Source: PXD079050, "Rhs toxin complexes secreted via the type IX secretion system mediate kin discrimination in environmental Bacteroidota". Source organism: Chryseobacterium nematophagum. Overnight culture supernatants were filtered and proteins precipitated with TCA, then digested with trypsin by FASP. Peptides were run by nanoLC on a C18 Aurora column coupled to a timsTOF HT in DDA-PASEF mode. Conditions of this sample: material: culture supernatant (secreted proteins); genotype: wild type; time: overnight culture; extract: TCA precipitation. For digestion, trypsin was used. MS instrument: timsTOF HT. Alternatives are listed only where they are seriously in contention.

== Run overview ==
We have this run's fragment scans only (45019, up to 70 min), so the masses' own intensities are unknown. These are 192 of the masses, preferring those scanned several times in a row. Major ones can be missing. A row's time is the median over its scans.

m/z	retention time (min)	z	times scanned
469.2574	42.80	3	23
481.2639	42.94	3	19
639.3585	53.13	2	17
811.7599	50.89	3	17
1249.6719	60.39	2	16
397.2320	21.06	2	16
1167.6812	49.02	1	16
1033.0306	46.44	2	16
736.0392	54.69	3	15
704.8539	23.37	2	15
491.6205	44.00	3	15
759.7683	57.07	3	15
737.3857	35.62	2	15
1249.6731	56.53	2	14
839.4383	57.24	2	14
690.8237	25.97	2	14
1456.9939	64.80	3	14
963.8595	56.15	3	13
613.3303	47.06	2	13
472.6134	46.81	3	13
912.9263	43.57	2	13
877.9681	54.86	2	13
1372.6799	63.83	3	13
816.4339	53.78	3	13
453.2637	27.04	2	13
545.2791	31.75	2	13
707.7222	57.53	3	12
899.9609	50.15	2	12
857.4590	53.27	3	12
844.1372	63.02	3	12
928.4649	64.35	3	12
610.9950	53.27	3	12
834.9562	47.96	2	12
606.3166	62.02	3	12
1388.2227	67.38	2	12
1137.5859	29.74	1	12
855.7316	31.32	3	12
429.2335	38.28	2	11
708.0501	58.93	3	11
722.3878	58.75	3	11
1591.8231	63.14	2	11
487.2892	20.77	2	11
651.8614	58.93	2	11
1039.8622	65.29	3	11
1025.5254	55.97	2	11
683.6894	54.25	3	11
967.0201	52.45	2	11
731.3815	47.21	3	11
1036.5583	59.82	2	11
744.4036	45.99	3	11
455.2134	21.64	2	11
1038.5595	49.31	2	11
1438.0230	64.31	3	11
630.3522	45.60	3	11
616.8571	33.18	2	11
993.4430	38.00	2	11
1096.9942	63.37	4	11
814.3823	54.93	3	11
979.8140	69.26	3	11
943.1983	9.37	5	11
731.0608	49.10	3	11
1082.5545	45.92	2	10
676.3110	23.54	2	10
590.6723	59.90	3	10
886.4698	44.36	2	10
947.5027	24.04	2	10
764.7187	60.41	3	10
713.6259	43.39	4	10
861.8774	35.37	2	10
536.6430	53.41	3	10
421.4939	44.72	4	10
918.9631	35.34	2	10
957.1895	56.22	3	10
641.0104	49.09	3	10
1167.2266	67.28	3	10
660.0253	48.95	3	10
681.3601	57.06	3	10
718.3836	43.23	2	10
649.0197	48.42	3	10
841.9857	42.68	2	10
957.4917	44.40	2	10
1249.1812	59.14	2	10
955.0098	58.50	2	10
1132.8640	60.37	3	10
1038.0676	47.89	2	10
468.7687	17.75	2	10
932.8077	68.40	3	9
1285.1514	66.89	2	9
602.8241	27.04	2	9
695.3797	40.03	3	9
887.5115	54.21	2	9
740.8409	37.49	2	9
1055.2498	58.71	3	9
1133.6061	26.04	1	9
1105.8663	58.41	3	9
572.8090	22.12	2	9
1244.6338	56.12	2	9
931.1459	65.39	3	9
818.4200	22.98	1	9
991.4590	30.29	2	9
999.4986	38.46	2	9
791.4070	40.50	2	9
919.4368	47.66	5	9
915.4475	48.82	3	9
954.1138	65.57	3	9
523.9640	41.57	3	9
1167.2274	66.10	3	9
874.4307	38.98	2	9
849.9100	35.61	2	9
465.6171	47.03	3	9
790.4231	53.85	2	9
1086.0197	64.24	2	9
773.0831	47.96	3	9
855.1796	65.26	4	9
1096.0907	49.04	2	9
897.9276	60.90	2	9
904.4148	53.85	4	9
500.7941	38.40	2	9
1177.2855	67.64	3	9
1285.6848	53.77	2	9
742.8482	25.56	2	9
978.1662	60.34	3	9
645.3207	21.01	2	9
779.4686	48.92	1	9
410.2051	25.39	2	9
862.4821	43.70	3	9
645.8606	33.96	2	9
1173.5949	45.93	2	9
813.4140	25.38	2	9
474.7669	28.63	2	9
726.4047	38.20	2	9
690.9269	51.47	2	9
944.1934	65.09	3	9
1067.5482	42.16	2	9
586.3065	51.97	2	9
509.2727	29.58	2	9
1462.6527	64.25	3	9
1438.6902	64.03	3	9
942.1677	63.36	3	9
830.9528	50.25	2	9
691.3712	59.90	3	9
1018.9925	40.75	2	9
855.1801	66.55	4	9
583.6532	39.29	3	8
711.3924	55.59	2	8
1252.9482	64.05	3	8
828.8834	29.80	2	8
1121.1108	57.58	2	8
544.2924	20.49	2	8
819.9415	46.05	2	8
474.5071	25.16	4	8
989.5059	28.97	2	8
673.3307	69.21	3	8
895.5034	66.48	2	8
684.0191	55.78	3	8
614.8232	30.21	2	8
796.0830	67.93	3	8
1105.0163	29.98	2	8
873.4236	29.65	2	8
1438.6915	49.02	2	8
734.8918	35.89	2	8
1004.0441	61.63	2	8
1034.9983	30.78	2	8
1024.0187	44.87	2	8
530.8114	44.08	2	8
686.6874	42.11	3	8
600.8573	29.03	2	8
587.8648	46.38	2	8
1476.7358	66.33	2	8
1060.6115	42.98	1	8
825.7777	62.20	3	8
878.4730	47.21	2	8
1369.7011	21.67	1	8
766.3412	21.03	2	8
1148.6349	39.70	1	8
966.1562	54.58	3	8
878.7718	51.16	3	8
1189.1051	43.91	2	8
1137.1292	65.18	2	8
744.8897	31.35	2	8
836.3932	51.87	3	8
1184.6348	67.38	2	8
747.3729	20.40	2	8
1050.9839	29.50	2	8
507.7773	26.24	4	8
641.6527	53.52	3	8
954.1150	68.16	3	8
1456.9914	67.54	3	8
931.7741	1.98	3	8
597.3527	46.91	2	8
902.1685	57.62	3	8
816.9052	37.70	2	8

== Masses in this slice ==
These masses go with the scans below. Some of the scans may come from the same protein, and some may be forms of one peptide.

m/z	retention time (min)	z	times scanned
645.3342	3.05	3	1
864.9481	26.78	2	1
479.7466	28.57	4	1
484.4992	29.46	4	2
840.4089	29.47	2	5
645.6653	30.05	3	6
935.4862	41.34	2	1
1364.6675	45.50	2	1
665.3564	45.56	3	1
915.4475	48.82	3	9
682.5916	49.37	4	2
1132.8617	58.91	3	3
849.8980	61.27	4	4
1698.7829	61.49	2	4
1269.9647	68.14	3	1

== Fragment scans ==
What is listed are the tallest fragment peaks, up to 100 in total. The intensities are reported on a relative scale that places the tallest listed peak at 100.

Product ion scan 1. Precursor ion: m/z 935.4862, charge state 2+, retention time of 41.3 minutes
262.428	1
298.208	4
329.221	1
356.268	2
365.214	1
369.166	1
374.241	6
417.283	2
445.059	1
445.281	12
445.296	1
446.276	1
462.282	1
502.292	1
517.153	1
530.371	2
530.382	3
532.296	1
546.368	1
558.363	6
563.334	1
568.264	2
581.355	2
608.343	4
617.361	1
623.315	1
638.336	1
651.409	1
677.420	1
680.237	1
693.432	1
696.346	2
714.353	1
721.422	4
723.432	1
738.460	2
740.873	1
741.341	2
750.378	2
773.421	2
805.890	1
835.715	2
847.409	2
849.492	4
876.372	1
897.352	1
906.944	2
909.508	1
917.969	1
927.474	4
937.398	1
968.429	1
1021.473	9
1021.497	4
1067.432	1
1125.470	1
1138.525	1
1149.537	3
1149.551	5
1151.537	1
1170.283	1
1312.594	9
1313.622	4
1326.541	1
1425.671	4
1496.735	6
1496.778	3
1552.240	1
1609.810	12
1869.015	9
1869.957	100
Fragment annotation: 374.24: b3, 417.28: a4, 445.28: b4, 530.37: a5, 558.36: b5, 617.36: y5, 693.43: a6, 721.42: b6, 847.41: y7, 849.49: b7, 1021.47: y9, 1149.54: y10, 1312.59: y11, 1425.67: y12, 1496.74: y13, 1609.81: y14, 1869.96: prec
Call: FILALYQSSDDENKVK
Conf.: secure
Runners-up: none found
From: DUF1795 domain-containing protein (D1632_09035, A0A3M7LAG8)

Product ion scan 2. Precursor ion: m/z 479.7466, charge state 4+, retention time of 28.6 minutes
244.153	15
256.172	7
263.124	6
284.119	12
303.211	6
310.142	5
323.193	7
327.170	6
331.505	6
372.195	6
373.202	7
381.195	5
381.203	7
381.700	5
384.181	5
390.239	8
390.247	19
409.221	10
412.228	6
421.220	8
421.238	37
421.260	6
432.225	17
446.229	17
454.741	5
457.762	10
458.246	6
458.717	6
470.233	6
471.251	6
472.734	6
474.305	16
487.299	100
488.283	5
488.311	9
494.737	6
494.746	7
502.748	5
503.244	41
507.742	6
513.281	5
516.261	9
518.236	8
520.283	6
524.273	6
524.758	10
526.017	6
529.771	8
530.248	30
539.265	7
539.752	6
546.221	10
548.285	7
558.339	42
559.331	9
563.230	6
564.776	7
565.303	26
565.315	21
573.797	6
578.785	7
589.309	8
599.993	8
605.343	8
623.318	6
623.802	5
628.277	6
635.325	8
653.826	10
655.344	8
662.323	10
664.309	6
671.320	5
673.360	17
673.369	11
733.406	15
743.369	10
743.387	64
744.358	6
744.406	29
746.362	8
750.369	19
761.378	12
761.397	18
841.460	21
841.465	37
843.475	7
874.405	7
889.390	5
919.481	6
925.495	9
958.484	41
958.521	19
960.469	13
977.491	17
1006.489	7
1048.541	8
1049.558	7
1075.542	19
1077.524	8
Fragment annotation: no ion series assigned
Call: no reliable match

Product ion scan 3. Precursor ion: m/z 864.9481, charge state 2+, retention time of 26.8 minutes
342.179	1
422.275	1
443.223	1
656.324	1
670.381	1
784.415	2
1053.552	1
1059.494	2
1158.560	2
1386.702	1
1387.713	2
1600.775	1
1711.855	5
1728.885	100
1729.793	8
Fragment annotation: 342.18: b3, 422.28: y3, 443.22: b4, 670.38: b6, 1059.49: y8, 1158.56: y9, 1387.71: y11
Call: NNITKVDTYEEFKK
Conf.: probable
Runners-up: none found
From: Proline--tRNA ligase (proS, A0A3M7TMM7)

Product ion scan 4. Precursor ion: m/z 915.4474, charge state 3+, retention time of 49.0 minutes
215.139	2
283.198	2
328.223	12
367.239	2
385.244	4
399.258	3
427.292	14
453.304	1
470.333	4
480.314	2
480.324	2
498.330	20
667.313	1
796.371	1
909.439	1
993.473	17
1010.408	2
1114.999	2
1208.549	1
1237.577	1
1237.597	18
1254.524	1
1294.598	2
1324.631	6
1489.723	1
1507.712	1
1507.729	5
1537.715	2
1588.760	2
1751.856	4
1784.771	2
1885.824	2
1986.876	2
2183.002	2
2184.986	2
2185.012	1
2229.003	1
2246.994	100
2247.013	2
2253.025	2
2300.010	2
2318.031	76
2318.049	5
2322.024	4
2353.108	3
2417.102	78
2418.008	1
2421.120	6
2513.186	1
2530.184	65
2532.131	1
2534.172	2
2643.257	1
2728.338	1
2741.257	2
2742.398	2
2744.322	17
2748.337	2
Fragment annotation: 215.14: b2, 328.22: b3, 427.29: b4, 470.33: a5, 480.31: b5-H2O, 498.33: b5, 909.44: prec-H2O^3+, 993.47: y8, 1115.00: y18-H2O^2+, 1237.60: y10, 1324.63: y11, 1489.72: b13-H2O, 1507.73: b13, 1751.86: b15, 1784.77: y14, 1885.82: y15, 1986.88: y16, 2183.00: y18-CH4SO, 2246.99: y18, 2300.01: y19-H2O, 2318.03: y19, 2353.11: y20-CH4SO, 2417.10: y20, 2530.18: y21, 2643.26: y22, 2744.32: prec
Call: TLIVAPYTTHC[Carbamidomethyl]YSPFPTQ[Deamidated]C[Carbamidomethyl]LM[Oxidation]VK
Conf.: uncertain
Runners-up: none found
From: DUF4377 domain-containing protein (D1632_17330, A0A3M7L5R5), if the peptide is right

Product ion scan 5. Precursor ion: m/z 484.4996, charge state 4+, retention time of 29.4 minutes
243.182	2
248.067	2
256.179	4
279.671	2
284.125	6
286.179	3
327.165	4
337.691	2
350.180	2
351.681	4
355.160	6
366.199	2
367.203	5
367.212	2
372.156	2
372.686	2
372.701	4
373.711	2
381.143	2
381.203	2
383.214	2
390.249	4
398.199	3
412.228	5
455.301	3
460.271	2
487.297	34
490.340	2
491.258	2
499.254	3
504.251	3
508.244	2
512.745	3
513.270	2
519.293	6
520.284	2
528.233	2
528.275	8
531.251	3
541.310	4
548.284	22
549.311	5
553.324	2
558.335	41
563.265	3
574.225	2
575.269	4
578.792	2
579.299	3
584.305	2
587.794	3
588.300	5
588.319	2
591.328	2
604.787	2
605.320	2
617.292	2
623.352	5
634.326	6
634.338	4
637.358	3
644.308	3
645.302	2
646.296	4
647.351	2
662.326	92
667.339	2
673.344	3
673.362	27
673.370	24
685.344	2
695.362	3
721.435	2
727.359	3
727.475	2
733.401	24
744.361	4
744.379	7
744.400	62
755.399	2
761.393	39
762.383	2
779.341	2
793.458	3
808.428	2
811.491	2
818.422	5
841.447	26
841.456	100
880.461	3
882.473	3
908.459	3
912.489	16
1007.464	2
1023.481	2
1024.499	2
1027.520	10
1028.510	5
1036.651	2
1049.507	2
Fragment annotation: 256.18: b2, 279.67: y5^2+, 284.13: N[Deamidated]AP internal, 355.16: N[Deamidated]APA internal, 372.69: b6-NH3^2+, 372.70: y7^2+, 381.20: b6^2+, 390.25: y3, 412.23: y8-H2O^2+, 487.30: y4, 520.28: a4, 531.25: b4-NH3, 541.31: y5-NH3, 548.28: b4, 558.34: y5, 578.79: y11-H2O^2+, 579.30: y11-H2O^2+ 13C, 587.79: y11^2+, 634.33: a5, 644.31: b5-H2O, 645.30: b5-NH3, 662.33: b5, 673.36: y6, 685.34: y13-H2O^2+, 733.40: a6, 744.36: b6-NH3, 744.40: y7, 761.39: b6, 841.46: y8, 880.46: a7, 908.46: b7, 912.49: y9, 1023.48: b8, 1027.52: y10
Call: VRYENVFN[Deamidated]APADAPSKR
Conf.: secure
Runners-up: none found
From: DUF4377 domain-containing protein (D1632_17330, A0A3M7L5R5)

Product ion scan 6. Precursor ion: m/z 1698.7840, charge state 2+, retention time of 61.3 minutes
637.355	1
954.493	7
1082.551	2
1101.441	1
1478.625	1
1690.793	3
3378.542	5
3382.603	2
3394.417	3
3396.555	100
Fragment annotation: 637.36: y5, 954.49: y8, 1082.55: y9, 1101.44: b8, 1478.63: b11, 3396.56: prec
Call: ENQWDNWQTLYGGIQGFNYQPGYEYVVK
Conf.: uncertain
Runners-up: none found
From: DUF4377 domain-containing protein (D1632_17330, A0A3M7L5R5), if the peptide is right

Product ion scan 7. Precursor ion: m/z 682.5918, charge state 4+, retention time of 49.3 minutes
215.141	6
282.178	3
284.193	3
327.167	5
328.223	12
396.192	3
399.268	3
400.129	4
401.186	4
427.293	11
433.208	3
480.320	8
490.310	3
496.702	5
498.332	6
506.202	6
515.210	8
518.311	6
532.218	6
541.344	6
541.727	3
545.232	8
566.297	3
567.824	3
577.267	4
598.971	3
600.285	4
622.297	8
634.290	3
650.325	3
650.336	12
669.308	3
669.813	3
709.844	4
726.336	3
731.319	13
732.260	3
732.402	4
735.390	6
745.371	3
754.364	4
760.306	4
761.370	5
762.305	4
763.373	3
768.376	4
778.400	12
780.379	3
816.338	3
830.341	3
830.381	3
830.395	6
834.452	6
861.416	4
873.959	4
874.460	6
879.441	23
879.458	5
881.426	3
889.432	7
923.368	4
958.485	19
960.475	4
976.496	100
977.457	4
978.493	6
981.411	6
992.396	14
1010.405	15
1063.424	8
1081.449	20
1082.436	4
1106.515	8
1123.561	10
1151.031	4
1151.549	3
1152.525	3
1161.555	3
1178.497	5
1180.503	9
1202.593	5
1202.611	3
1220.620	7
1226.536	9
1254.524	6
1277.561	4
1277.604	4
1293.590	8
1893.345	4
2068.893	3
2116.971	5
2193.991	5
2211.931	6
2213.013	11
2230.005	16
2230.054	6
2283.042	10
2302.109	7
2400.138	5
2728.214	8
Fragment annotation: 215.14: b2, 327.17: PTQ internal, 328.22: b3, 427.29: b4, 433.21: APYT internal, 480.32: b5-H2O, 490.31: y4, 498.33: b5, 600.29: PTQC[Carbamidomethyl]L internal, 650.34: y5, 731.32: PFPTQC[Carbamidomethyl] internal, 745.37: b13-H2O^2+, 754.36: b13^2+, 760.31: PYTTHC[Carbamidomethyl] internal, 761.37: y6-NH3, 778.40: y6, 861.42: y7-H2O, 879.44: y7, 958.49: y8-H2O, 976.50: y8, 1106.52: y18-H2O^2+, 1123.56: y9, 1151.03: y19^2+, 1202.61: y10-H2O, 1220.62: y10, 2213.01: y18-NH3, 2230.01: y18, 2283.04: y19-H2O, 2400.14: y20
Call: TLIVAPYTTHC[Carbamidomethyl]YSPFPTQC[Carbamidomethyl]LMVK
Conf.: secure
Runners-up: none found
From: DUF4377 domain-containing protein (D1632_17330, A0A3M7L5R5)

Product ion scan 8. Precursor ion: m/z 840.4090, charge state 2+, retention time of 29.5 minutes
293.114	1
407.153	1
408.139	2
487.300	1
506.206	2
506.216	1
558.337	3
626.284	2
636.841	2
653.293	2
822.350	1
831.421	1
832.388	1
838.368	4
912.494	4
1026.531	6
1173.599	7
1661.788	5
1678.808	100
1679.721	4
Fragment annotation: 293.11: b2, 407.15: b3, 487.30: y4, 506.22: b4, 558.34: y5, 636.84: y12^2+, 653.29: b5, 838.37: b7, 912.49: y9, 1026.53: y10, 1173.60: y11, 1678.81: prec
Call: YENVFNAPADAPSKR via the M+1 peak
Conf.: probable
Runners-up: none found
From: DUF4377 domain-containing protein (D1632_17330, A0A3M7L5R5)

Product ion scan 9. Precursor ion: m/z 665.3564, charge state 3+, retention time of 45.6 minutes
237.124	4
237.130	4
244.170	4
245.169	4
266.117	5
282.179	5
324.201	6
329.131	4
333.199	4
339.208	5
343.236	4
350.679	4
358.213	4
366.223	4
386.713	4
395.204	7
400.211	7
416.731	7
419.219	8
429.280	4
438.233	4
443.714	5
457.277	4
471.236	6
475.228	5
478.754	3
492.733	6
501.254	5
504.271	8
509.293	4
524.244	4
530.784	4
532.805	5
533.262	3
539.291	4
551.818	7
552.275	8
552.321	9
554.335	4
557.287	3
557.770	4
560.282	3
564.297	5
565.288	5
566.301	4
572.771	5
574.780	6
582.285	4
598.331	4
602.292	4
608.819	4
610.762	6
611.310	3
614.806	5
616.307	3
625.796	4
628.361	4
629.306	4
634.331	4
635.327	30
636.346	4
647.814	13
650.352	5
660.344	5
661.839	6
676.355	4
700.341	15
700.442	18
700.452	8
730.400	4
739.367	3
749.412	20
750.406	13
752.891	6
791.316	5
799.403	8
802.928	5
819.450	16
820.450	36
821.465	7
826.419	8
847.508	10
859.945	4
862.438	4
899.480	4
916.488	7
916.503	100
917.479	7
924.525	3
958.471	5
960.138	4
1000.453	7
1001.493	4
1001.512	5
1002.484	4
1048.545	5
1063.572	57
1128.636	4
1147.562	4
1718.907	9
Fragment annotation: 244.17: y2, 343.24: y3, 350.68: b6^2+, 400.21: b7^2+, 598.33: y10^2+, 647.81: b11^2+, 700.34: b6, 700.44: y6, 752.89: b13^2+, 799.40: b7, 826.42: b14^2+, 847.51: y7, 859.95: y15^2+, 1147.56: b10, 1718.91: y15
Call: FKETGHVNAYFPLFVPK
Conf.: secure
Runners-up: none found
From: Proline--tRNA ligase (proS, A0A3M7TMM7)

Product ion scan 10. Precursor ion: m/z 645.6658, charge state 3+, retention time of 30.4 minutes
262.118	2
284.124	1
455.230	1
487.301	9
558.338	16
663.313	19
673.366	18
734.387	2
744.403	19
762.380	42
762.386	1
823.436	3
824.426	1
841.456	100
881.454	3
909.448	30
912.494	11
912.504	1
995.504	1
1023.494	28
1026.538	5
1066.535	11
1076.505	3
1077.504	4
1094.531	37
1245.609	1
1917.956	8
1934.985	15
Same neutral mass as scan 5, at another charge. A modification may sit on another residue here, which would move the fragments between the two sites. The peaks in common include that scan's b8, y4, y5, y6, y7, y8 and y9.
Fragment annotation: 262.12: FN internal, 284.12: PAD internal, 455.23: b7^2+, 487.30: y4, 558.34: y5, 663.31: b5, 673.37: y6, 734.39: a6, 744.40: y7, 762.38: b6, 824.43: y8-NH3, 841.46: y8, 881.45: a7, 909.45: b7, 912.49: y9, 995.50: a8, 1023.49: b8, 1026.54: y10, 1066.54: a9, 1077.50: b9-NH3, 1094.53: b9, 1934.99: prec
Call: VRYEN[Deamidated]VFNAPADAPSKR
Conf.: probable
Runners-up: none found
From: DUF4377 domain-containing protein (D1632_17330, A0A3M7L5R5)

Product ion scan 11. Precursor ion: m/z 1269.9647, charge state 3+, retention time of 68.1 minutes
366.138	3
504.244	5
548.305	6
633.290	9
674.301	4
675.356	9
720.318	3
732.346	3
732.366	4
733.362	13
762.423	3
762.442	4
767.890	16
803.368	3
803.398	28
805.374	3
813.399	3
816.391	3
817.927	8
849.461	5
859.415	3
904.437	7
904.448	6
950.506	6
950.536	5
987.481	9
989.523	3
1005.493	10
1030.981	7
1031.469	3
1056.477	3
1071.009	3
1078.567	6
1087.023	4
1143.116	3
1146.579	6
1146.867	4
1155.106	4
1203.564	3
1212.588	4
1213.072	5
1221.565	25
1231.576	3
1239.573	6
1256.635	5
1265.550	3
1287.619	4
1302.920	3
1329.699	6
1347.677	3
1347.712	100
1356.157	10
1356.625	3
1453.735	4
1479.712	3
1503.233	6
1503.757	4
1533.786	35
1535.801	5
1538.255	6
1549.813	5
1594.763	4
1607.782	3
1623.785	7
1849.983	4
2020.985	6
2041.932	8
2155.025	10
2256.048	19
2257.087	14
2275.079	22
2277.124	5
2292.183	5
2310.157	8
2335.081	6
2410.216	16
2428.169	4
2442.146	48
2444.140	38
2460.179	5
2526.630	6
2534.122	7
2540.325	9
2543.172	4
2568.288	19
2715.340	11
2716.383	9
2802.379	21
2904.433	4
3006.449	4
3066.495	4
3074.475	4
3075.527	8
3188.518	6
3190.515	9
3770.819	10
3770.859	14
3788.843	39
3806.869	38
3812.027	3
Fragment annotation: 504.24: b4, 548.31: y6, 633.29: b5, 732.37: b6, 762.44: y8, 803.40: b7, 817.93: y16^2+, 849.46: y9, 904.44: b8, 950.51: y10, 987.48: b9-H2O, 1005.49: b9, 1078.57: y11, 1146.58: y23-NH3^2+, 1155.11: y23^2+, 1221.57: b11-H2O, 1239.57: b11, 1329.70: y14-H2O, 1347.71: y14, 1533.79: y15, 1538.26: y31^2+, 2041.93: b20-H2O, 2155.03: b21-H2O, 2256.05: b22-H2O, 2257.09: b22-NH3, 2410.22: y24, 2442.15: b23-H2O, 2460.18: b23, 2568.29: y26, 2715.34: y27, 2802.38: y28, 3075.53: y31, 3806.87: prec
Call: FQVEEVATTSFGTTGSSTQTLTWPTAQTSTIATGATK via the M+1 peak
Conf.: probable
Runners-up: none found
From: GEVED domain-containing protein (D1632_15945, A0A3M7LAN5)

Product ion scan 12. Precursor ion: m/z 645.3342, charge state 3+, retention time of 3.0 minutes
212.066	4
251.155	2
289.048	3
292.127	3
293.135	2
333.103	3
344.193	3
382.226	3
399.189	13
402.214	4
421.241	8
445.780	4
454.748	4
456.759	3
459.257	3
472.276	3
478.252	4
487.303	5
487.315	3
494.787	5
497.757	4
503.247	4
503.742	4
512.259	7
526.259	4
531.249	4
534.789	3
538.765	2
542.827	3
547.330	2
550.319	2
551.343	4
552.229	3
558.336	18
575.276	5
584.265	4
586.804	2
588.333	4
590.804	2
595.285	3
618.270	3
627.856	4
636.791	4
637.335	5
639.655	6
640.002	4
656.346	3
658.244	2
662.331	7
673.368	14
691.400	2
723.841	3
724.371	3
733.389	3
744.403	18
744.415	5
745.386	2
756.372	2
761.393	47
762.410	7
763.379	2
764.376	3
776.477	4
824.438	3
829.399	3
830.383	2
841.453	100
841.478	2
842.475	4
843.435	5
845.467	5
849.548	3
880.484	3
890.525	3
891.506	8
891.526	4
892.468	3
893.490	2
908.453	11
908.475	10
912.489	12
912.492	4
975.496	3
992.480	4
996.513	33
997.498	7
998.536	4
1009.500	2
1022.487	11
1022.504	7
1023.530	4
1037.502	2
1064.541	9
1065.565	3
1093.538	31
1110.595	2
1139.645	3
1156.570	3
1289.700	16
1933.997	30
Relative to scan 5, this peptide measures about 0.99 Da lighter. Recurring here: scan 5's b6, b7, y4, y5, y6, y7, y8 and y9. Shifted by that mass: scan 5's b8 to 1022.50.
Fragment annotation: 402.21: b3-NH3, 487.30: y4, 503.25: b8-NH3^2+, 531.25: b4-NH3, 538.77: b9-NH3^2+, 558.34: y5, 586.80: b10-H2O^2+, 639.66: prec-NH3^3+, 656.35: y6-NH3, 662.33: b5, 673.37: y6, 744.40: y7, 761.39: b6, 764.38: b14-NH3^2+, 824.44: y8-NH3, 841.45: y8, 908.45: b7, 912.49: y9, 1009.50: y10-NH3, 1022.50: b8, 1093.54: b9, 1156.57: y11-NH3, 1934.00: prec
Call: VRYENVFNAPADAPSKR
Conf.: secure
Runners-up: none found
From: DUF4377 domain-containing protein (D1632_17330, A0A3M7L5R5)

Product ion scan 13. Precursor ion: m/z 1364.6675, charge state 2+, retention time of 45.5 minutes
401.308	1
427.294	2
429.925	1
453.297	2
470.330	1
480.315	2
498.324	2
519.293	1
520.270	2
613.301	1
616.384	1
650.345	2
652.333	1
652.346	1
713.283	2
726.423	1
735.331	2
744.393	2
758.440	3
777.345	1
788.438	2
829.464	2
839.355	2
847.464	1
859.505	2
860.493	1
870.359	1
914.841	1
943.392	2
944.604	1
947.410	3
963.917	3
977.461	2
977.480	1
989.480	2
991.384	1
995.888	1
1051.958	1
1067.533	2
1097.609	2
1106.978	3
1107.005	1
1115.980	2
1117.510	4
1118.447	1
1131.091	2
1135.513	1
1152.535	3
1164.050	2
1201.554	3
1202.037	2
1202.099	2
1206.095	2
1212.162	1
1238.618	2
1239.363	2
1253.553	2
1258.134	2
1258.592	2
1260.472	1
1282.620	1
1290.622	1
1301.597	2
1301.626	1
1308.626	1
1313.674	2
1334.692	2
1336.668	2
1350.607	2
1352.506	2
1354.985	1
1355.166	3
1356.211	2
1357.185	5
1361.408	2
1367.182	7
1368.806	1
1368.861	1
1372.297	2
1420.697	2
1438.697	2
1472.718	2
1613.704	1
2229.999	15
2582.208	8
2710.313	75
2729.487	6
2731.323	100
Fragment annotation: no ion series assigned
Call: no reliable match

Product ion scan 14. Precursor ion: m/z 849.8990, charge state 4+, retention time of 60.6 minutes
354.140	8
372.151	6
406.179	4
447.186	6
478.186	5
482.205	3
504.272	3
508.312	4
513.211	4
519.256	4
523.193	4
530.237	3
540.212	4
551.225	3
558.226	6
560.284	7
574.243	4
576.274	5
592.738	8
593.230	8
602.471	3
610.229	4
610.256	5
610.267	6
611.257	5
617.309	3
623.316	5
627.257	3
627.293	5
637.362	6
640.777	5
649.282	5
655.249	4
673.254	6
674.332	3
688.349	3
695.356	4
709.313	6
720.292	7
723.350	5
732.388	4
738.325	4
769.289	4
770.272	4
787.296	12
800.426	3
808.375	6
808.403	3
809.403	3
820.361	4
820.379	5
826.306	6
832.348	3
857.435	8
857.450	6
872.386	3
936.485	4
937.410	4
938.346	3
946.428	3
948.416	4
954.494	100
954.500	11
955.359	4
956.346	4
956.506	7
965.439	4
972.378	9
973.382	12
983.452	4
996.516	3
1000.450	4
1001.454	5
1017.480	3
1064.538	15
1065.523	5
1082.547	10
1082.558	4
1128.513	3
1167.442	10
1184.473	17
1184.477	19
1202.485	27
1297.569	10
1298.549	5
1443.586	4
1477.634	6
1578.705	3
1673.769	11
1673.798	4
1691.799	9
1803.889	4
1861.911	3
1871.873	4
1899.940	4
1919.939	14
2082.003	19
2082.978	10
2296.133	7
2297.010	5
Fragment annotation: 354.14: b3-H2O, 372.15: b3, 447.19: PGYE internal, 482.21: GFNY internal, 508.31: y4, 530.24: a4, 540.21: b4-H2O, 558.23: b4, 623.32: y10^2+, 637.36: y5, 655.25: b5-H2O, 673.25: b5, 769.29: b6-H2O, 770.27: b6-NH3, 787.30: b6, 800.43: y6, 857.44: y7, 936.49: y8-H2O, 954.49: y8, 955.36: b7-H2O, 956.35: b7-NH3, 973.38: b7, 1064.54: y9-H2O, 1065.52: y9-NH3, 1082.55: y9, 1184.48: b9-H2O, 1202.49: b9, 1297.57: b10-H2O, 1298.55: b10-NH3, 1673.80: y14-H2O, 1691.80: y14, 1861.91: y16, 2082.00: y18, 2296.13: y20, 2297.01: b19-H2O
Call: ENQWDNWQTLYGGIQGFNYQPGYEYVVK
Conf.: secure
Runners-up: none found
From: DUF4377 domain-containing protein (D1632_17330, A0A3M7L5R5)

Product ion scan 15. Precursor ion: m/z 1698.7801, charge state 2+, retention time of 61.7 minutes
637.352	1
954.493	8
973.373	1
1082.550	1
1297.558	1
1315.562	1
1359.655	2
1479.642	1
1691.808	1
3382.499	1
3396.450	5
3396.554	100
Same neutral mass as scan 14, at another charge. The peaks in common include that scan's b7, y5, y8, y9 and y14.
Fragment annotation: 637.35: y5, 954.49: y8, 973.37: b7, 1082.55: y9, 1297.56: b10-H2O, 1315.56: b10, 1359.66: y11, 1691.81: y14, 3396.55: prec
Call: ENQWDNWQTLYGGIQGFNYQPGYEYVVK
Conf.: probable
Runners-up: none found
From: DUF4377 domain-containing protein (D1632_17330, A0A3M7L5R5)

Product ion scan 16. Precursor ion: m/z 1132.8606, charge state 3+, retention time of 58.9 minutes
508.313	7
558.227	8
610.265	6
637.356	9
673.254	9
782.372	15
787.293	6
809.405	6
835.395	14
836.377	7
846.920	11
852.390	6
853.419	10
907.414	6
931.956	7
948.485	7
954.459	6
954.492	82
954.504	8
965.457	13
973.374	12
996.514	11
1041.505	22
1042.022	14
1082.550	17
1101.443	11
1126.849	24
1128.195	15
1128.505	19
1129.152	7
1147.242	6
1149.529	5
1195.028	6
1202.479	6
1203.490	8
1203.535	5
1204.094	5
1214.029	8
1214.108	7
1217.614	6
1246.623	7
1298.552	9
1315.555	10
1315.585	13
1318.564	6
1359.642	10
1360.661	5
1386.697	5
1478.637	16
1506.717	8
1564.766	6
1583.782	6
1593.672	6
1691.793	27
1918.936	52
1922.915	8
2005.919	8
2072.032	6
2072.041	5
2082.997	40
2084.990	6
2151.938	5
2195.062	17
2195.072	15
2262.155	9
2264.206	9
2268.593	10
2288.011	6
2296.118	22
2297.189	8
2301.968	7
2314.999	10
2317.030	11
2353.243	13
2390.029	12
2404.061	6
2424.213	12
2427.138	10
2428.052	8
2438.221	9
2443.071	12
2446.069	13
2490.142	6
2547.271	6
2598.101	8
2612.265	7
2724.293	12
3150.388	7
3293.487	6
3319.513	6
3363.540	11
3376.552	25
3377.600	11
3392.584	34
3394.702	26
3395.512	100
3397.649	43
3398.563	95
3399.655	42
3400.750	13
Same neutral mass as scan 14, in a different charge state, but 2 min earlier. Recurring here: that scan's b7, b9, y4, y5, y8, y9, y14 and y20.
Fragment annotation: 508.31: y4, 558.23: b4, 637.36: y5, 673.25: b5, 782.37: y13^2+, 787.29: b6, 954.49: y8, 973.37: b7, 1041.51: y18^2+, 1082.55: y9, 1101.44: b8, 1126.85: prec-H2O^3+, 1202.48: b9, 1203.49: b9 13C, 1204.09: y21-NH3^2+, 1298.55: b10-NH3, 1315.59: b10, 1359.64: y11, 1478.64: b11, 1506.72: y12, 1691.79: y14, 1918.94: y17, 2151.94: b18, 2195.07: y19, 2296.12: y20, 2315.00: b19, 2424.21: y21, 2443.07: b20, 2724.29: y23
Call: ENQWDNWQTLYGGIQGFNYQPGYEYVVK
Conf.: secure
Runners-up: none found
From: DUF4377 domain-containing protein (D1632_17330, A0A3M7L5R5)

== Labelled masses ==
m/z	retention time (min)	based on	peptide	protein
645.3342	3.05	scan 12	VRYENVFNAPADAPSKR	DUF4377 domain-containing protein (A0A3M7L5R5)
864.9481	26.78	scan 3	NNITKVDTYEEFKK	proS
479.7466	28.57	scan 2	no label	-
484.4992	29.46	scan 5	VRYENVFN[Deamidated]APADAPSKR	DUF4377 domain-containing protein (A0A3M7L5R5)
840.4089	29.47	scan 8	YENVFNAPADAPSKR via the M+1 peak	DUF4377 domain-containing protein (A0A3M7L5R5)
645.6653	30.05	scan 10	VRYEN[Deamidated]VFNAPADAPSKR	DUF4377 domain-containing protein (A0A3M7L5R5)
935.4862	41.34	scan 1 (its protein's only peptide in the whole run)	FILALYQSSDDENKVK	DUF1795 domain-containing protein (A0A3M7LAG8) (rests on one peptide)
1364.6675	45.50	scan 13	no label	-
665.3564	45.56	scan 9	FKETGHVNAYFPLFVPK	proS
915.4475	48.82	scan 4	TLIVAPYTTHC[Carbamidomethyl]YSPFPTQ[Deamidated]C[Carbamidomethyl]LM[Oxidation]VK (uncertain)	DUF4377 domain-containing protein (A0A3M7L5R5), if the peptide is right
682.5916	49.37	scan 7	TLIVAPYTTHC[Carbamidomethyl]YSPFPTQC[Carbamidomethyl]LMVK	DUF4377 domain-containing protein (A0A3M7L5R5)
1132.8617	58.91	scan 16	ENQWDNWQTLYGGIQGFNYQPGYEYVVK	DUF4377 domain-containing protein (A0A3M7L5R5)
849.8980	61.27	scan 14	ENQWDNWQTLYGGIQGFNYQPGYEYVVK	DUF4377 domain-containing protein (A0A3M7L5R5)
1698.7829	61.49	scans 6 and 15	ENQWDNWQTLYGGIQGFNYQPGYEYVVK	DUF4377 domain-containing protein (A0A3M7L5R5)
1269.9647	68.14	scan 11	FQVEEVATTSFGTTGSSTQTLTWPTAQTSTIATGATK via the M+1 peak	GEVED domain-containing protein (A0A3M7LAN5)

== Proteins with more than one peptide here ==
- Scans 3 and 9: 2 peptides of Proline--tRNA ligase (proS, A0A3M7TMM7). These scans cover residues 55-71 and 416-429 of its 491 residues.
- Scans 5, 7, 8, 10, 12, 14, 15 and 16: 4 peptides of DUF4377 domain-containing protein (D1632_17330, A0A3M7L5R5). These scans cover residues 96-163 of its 177 residues. Scans 4 and 6 may belong here too.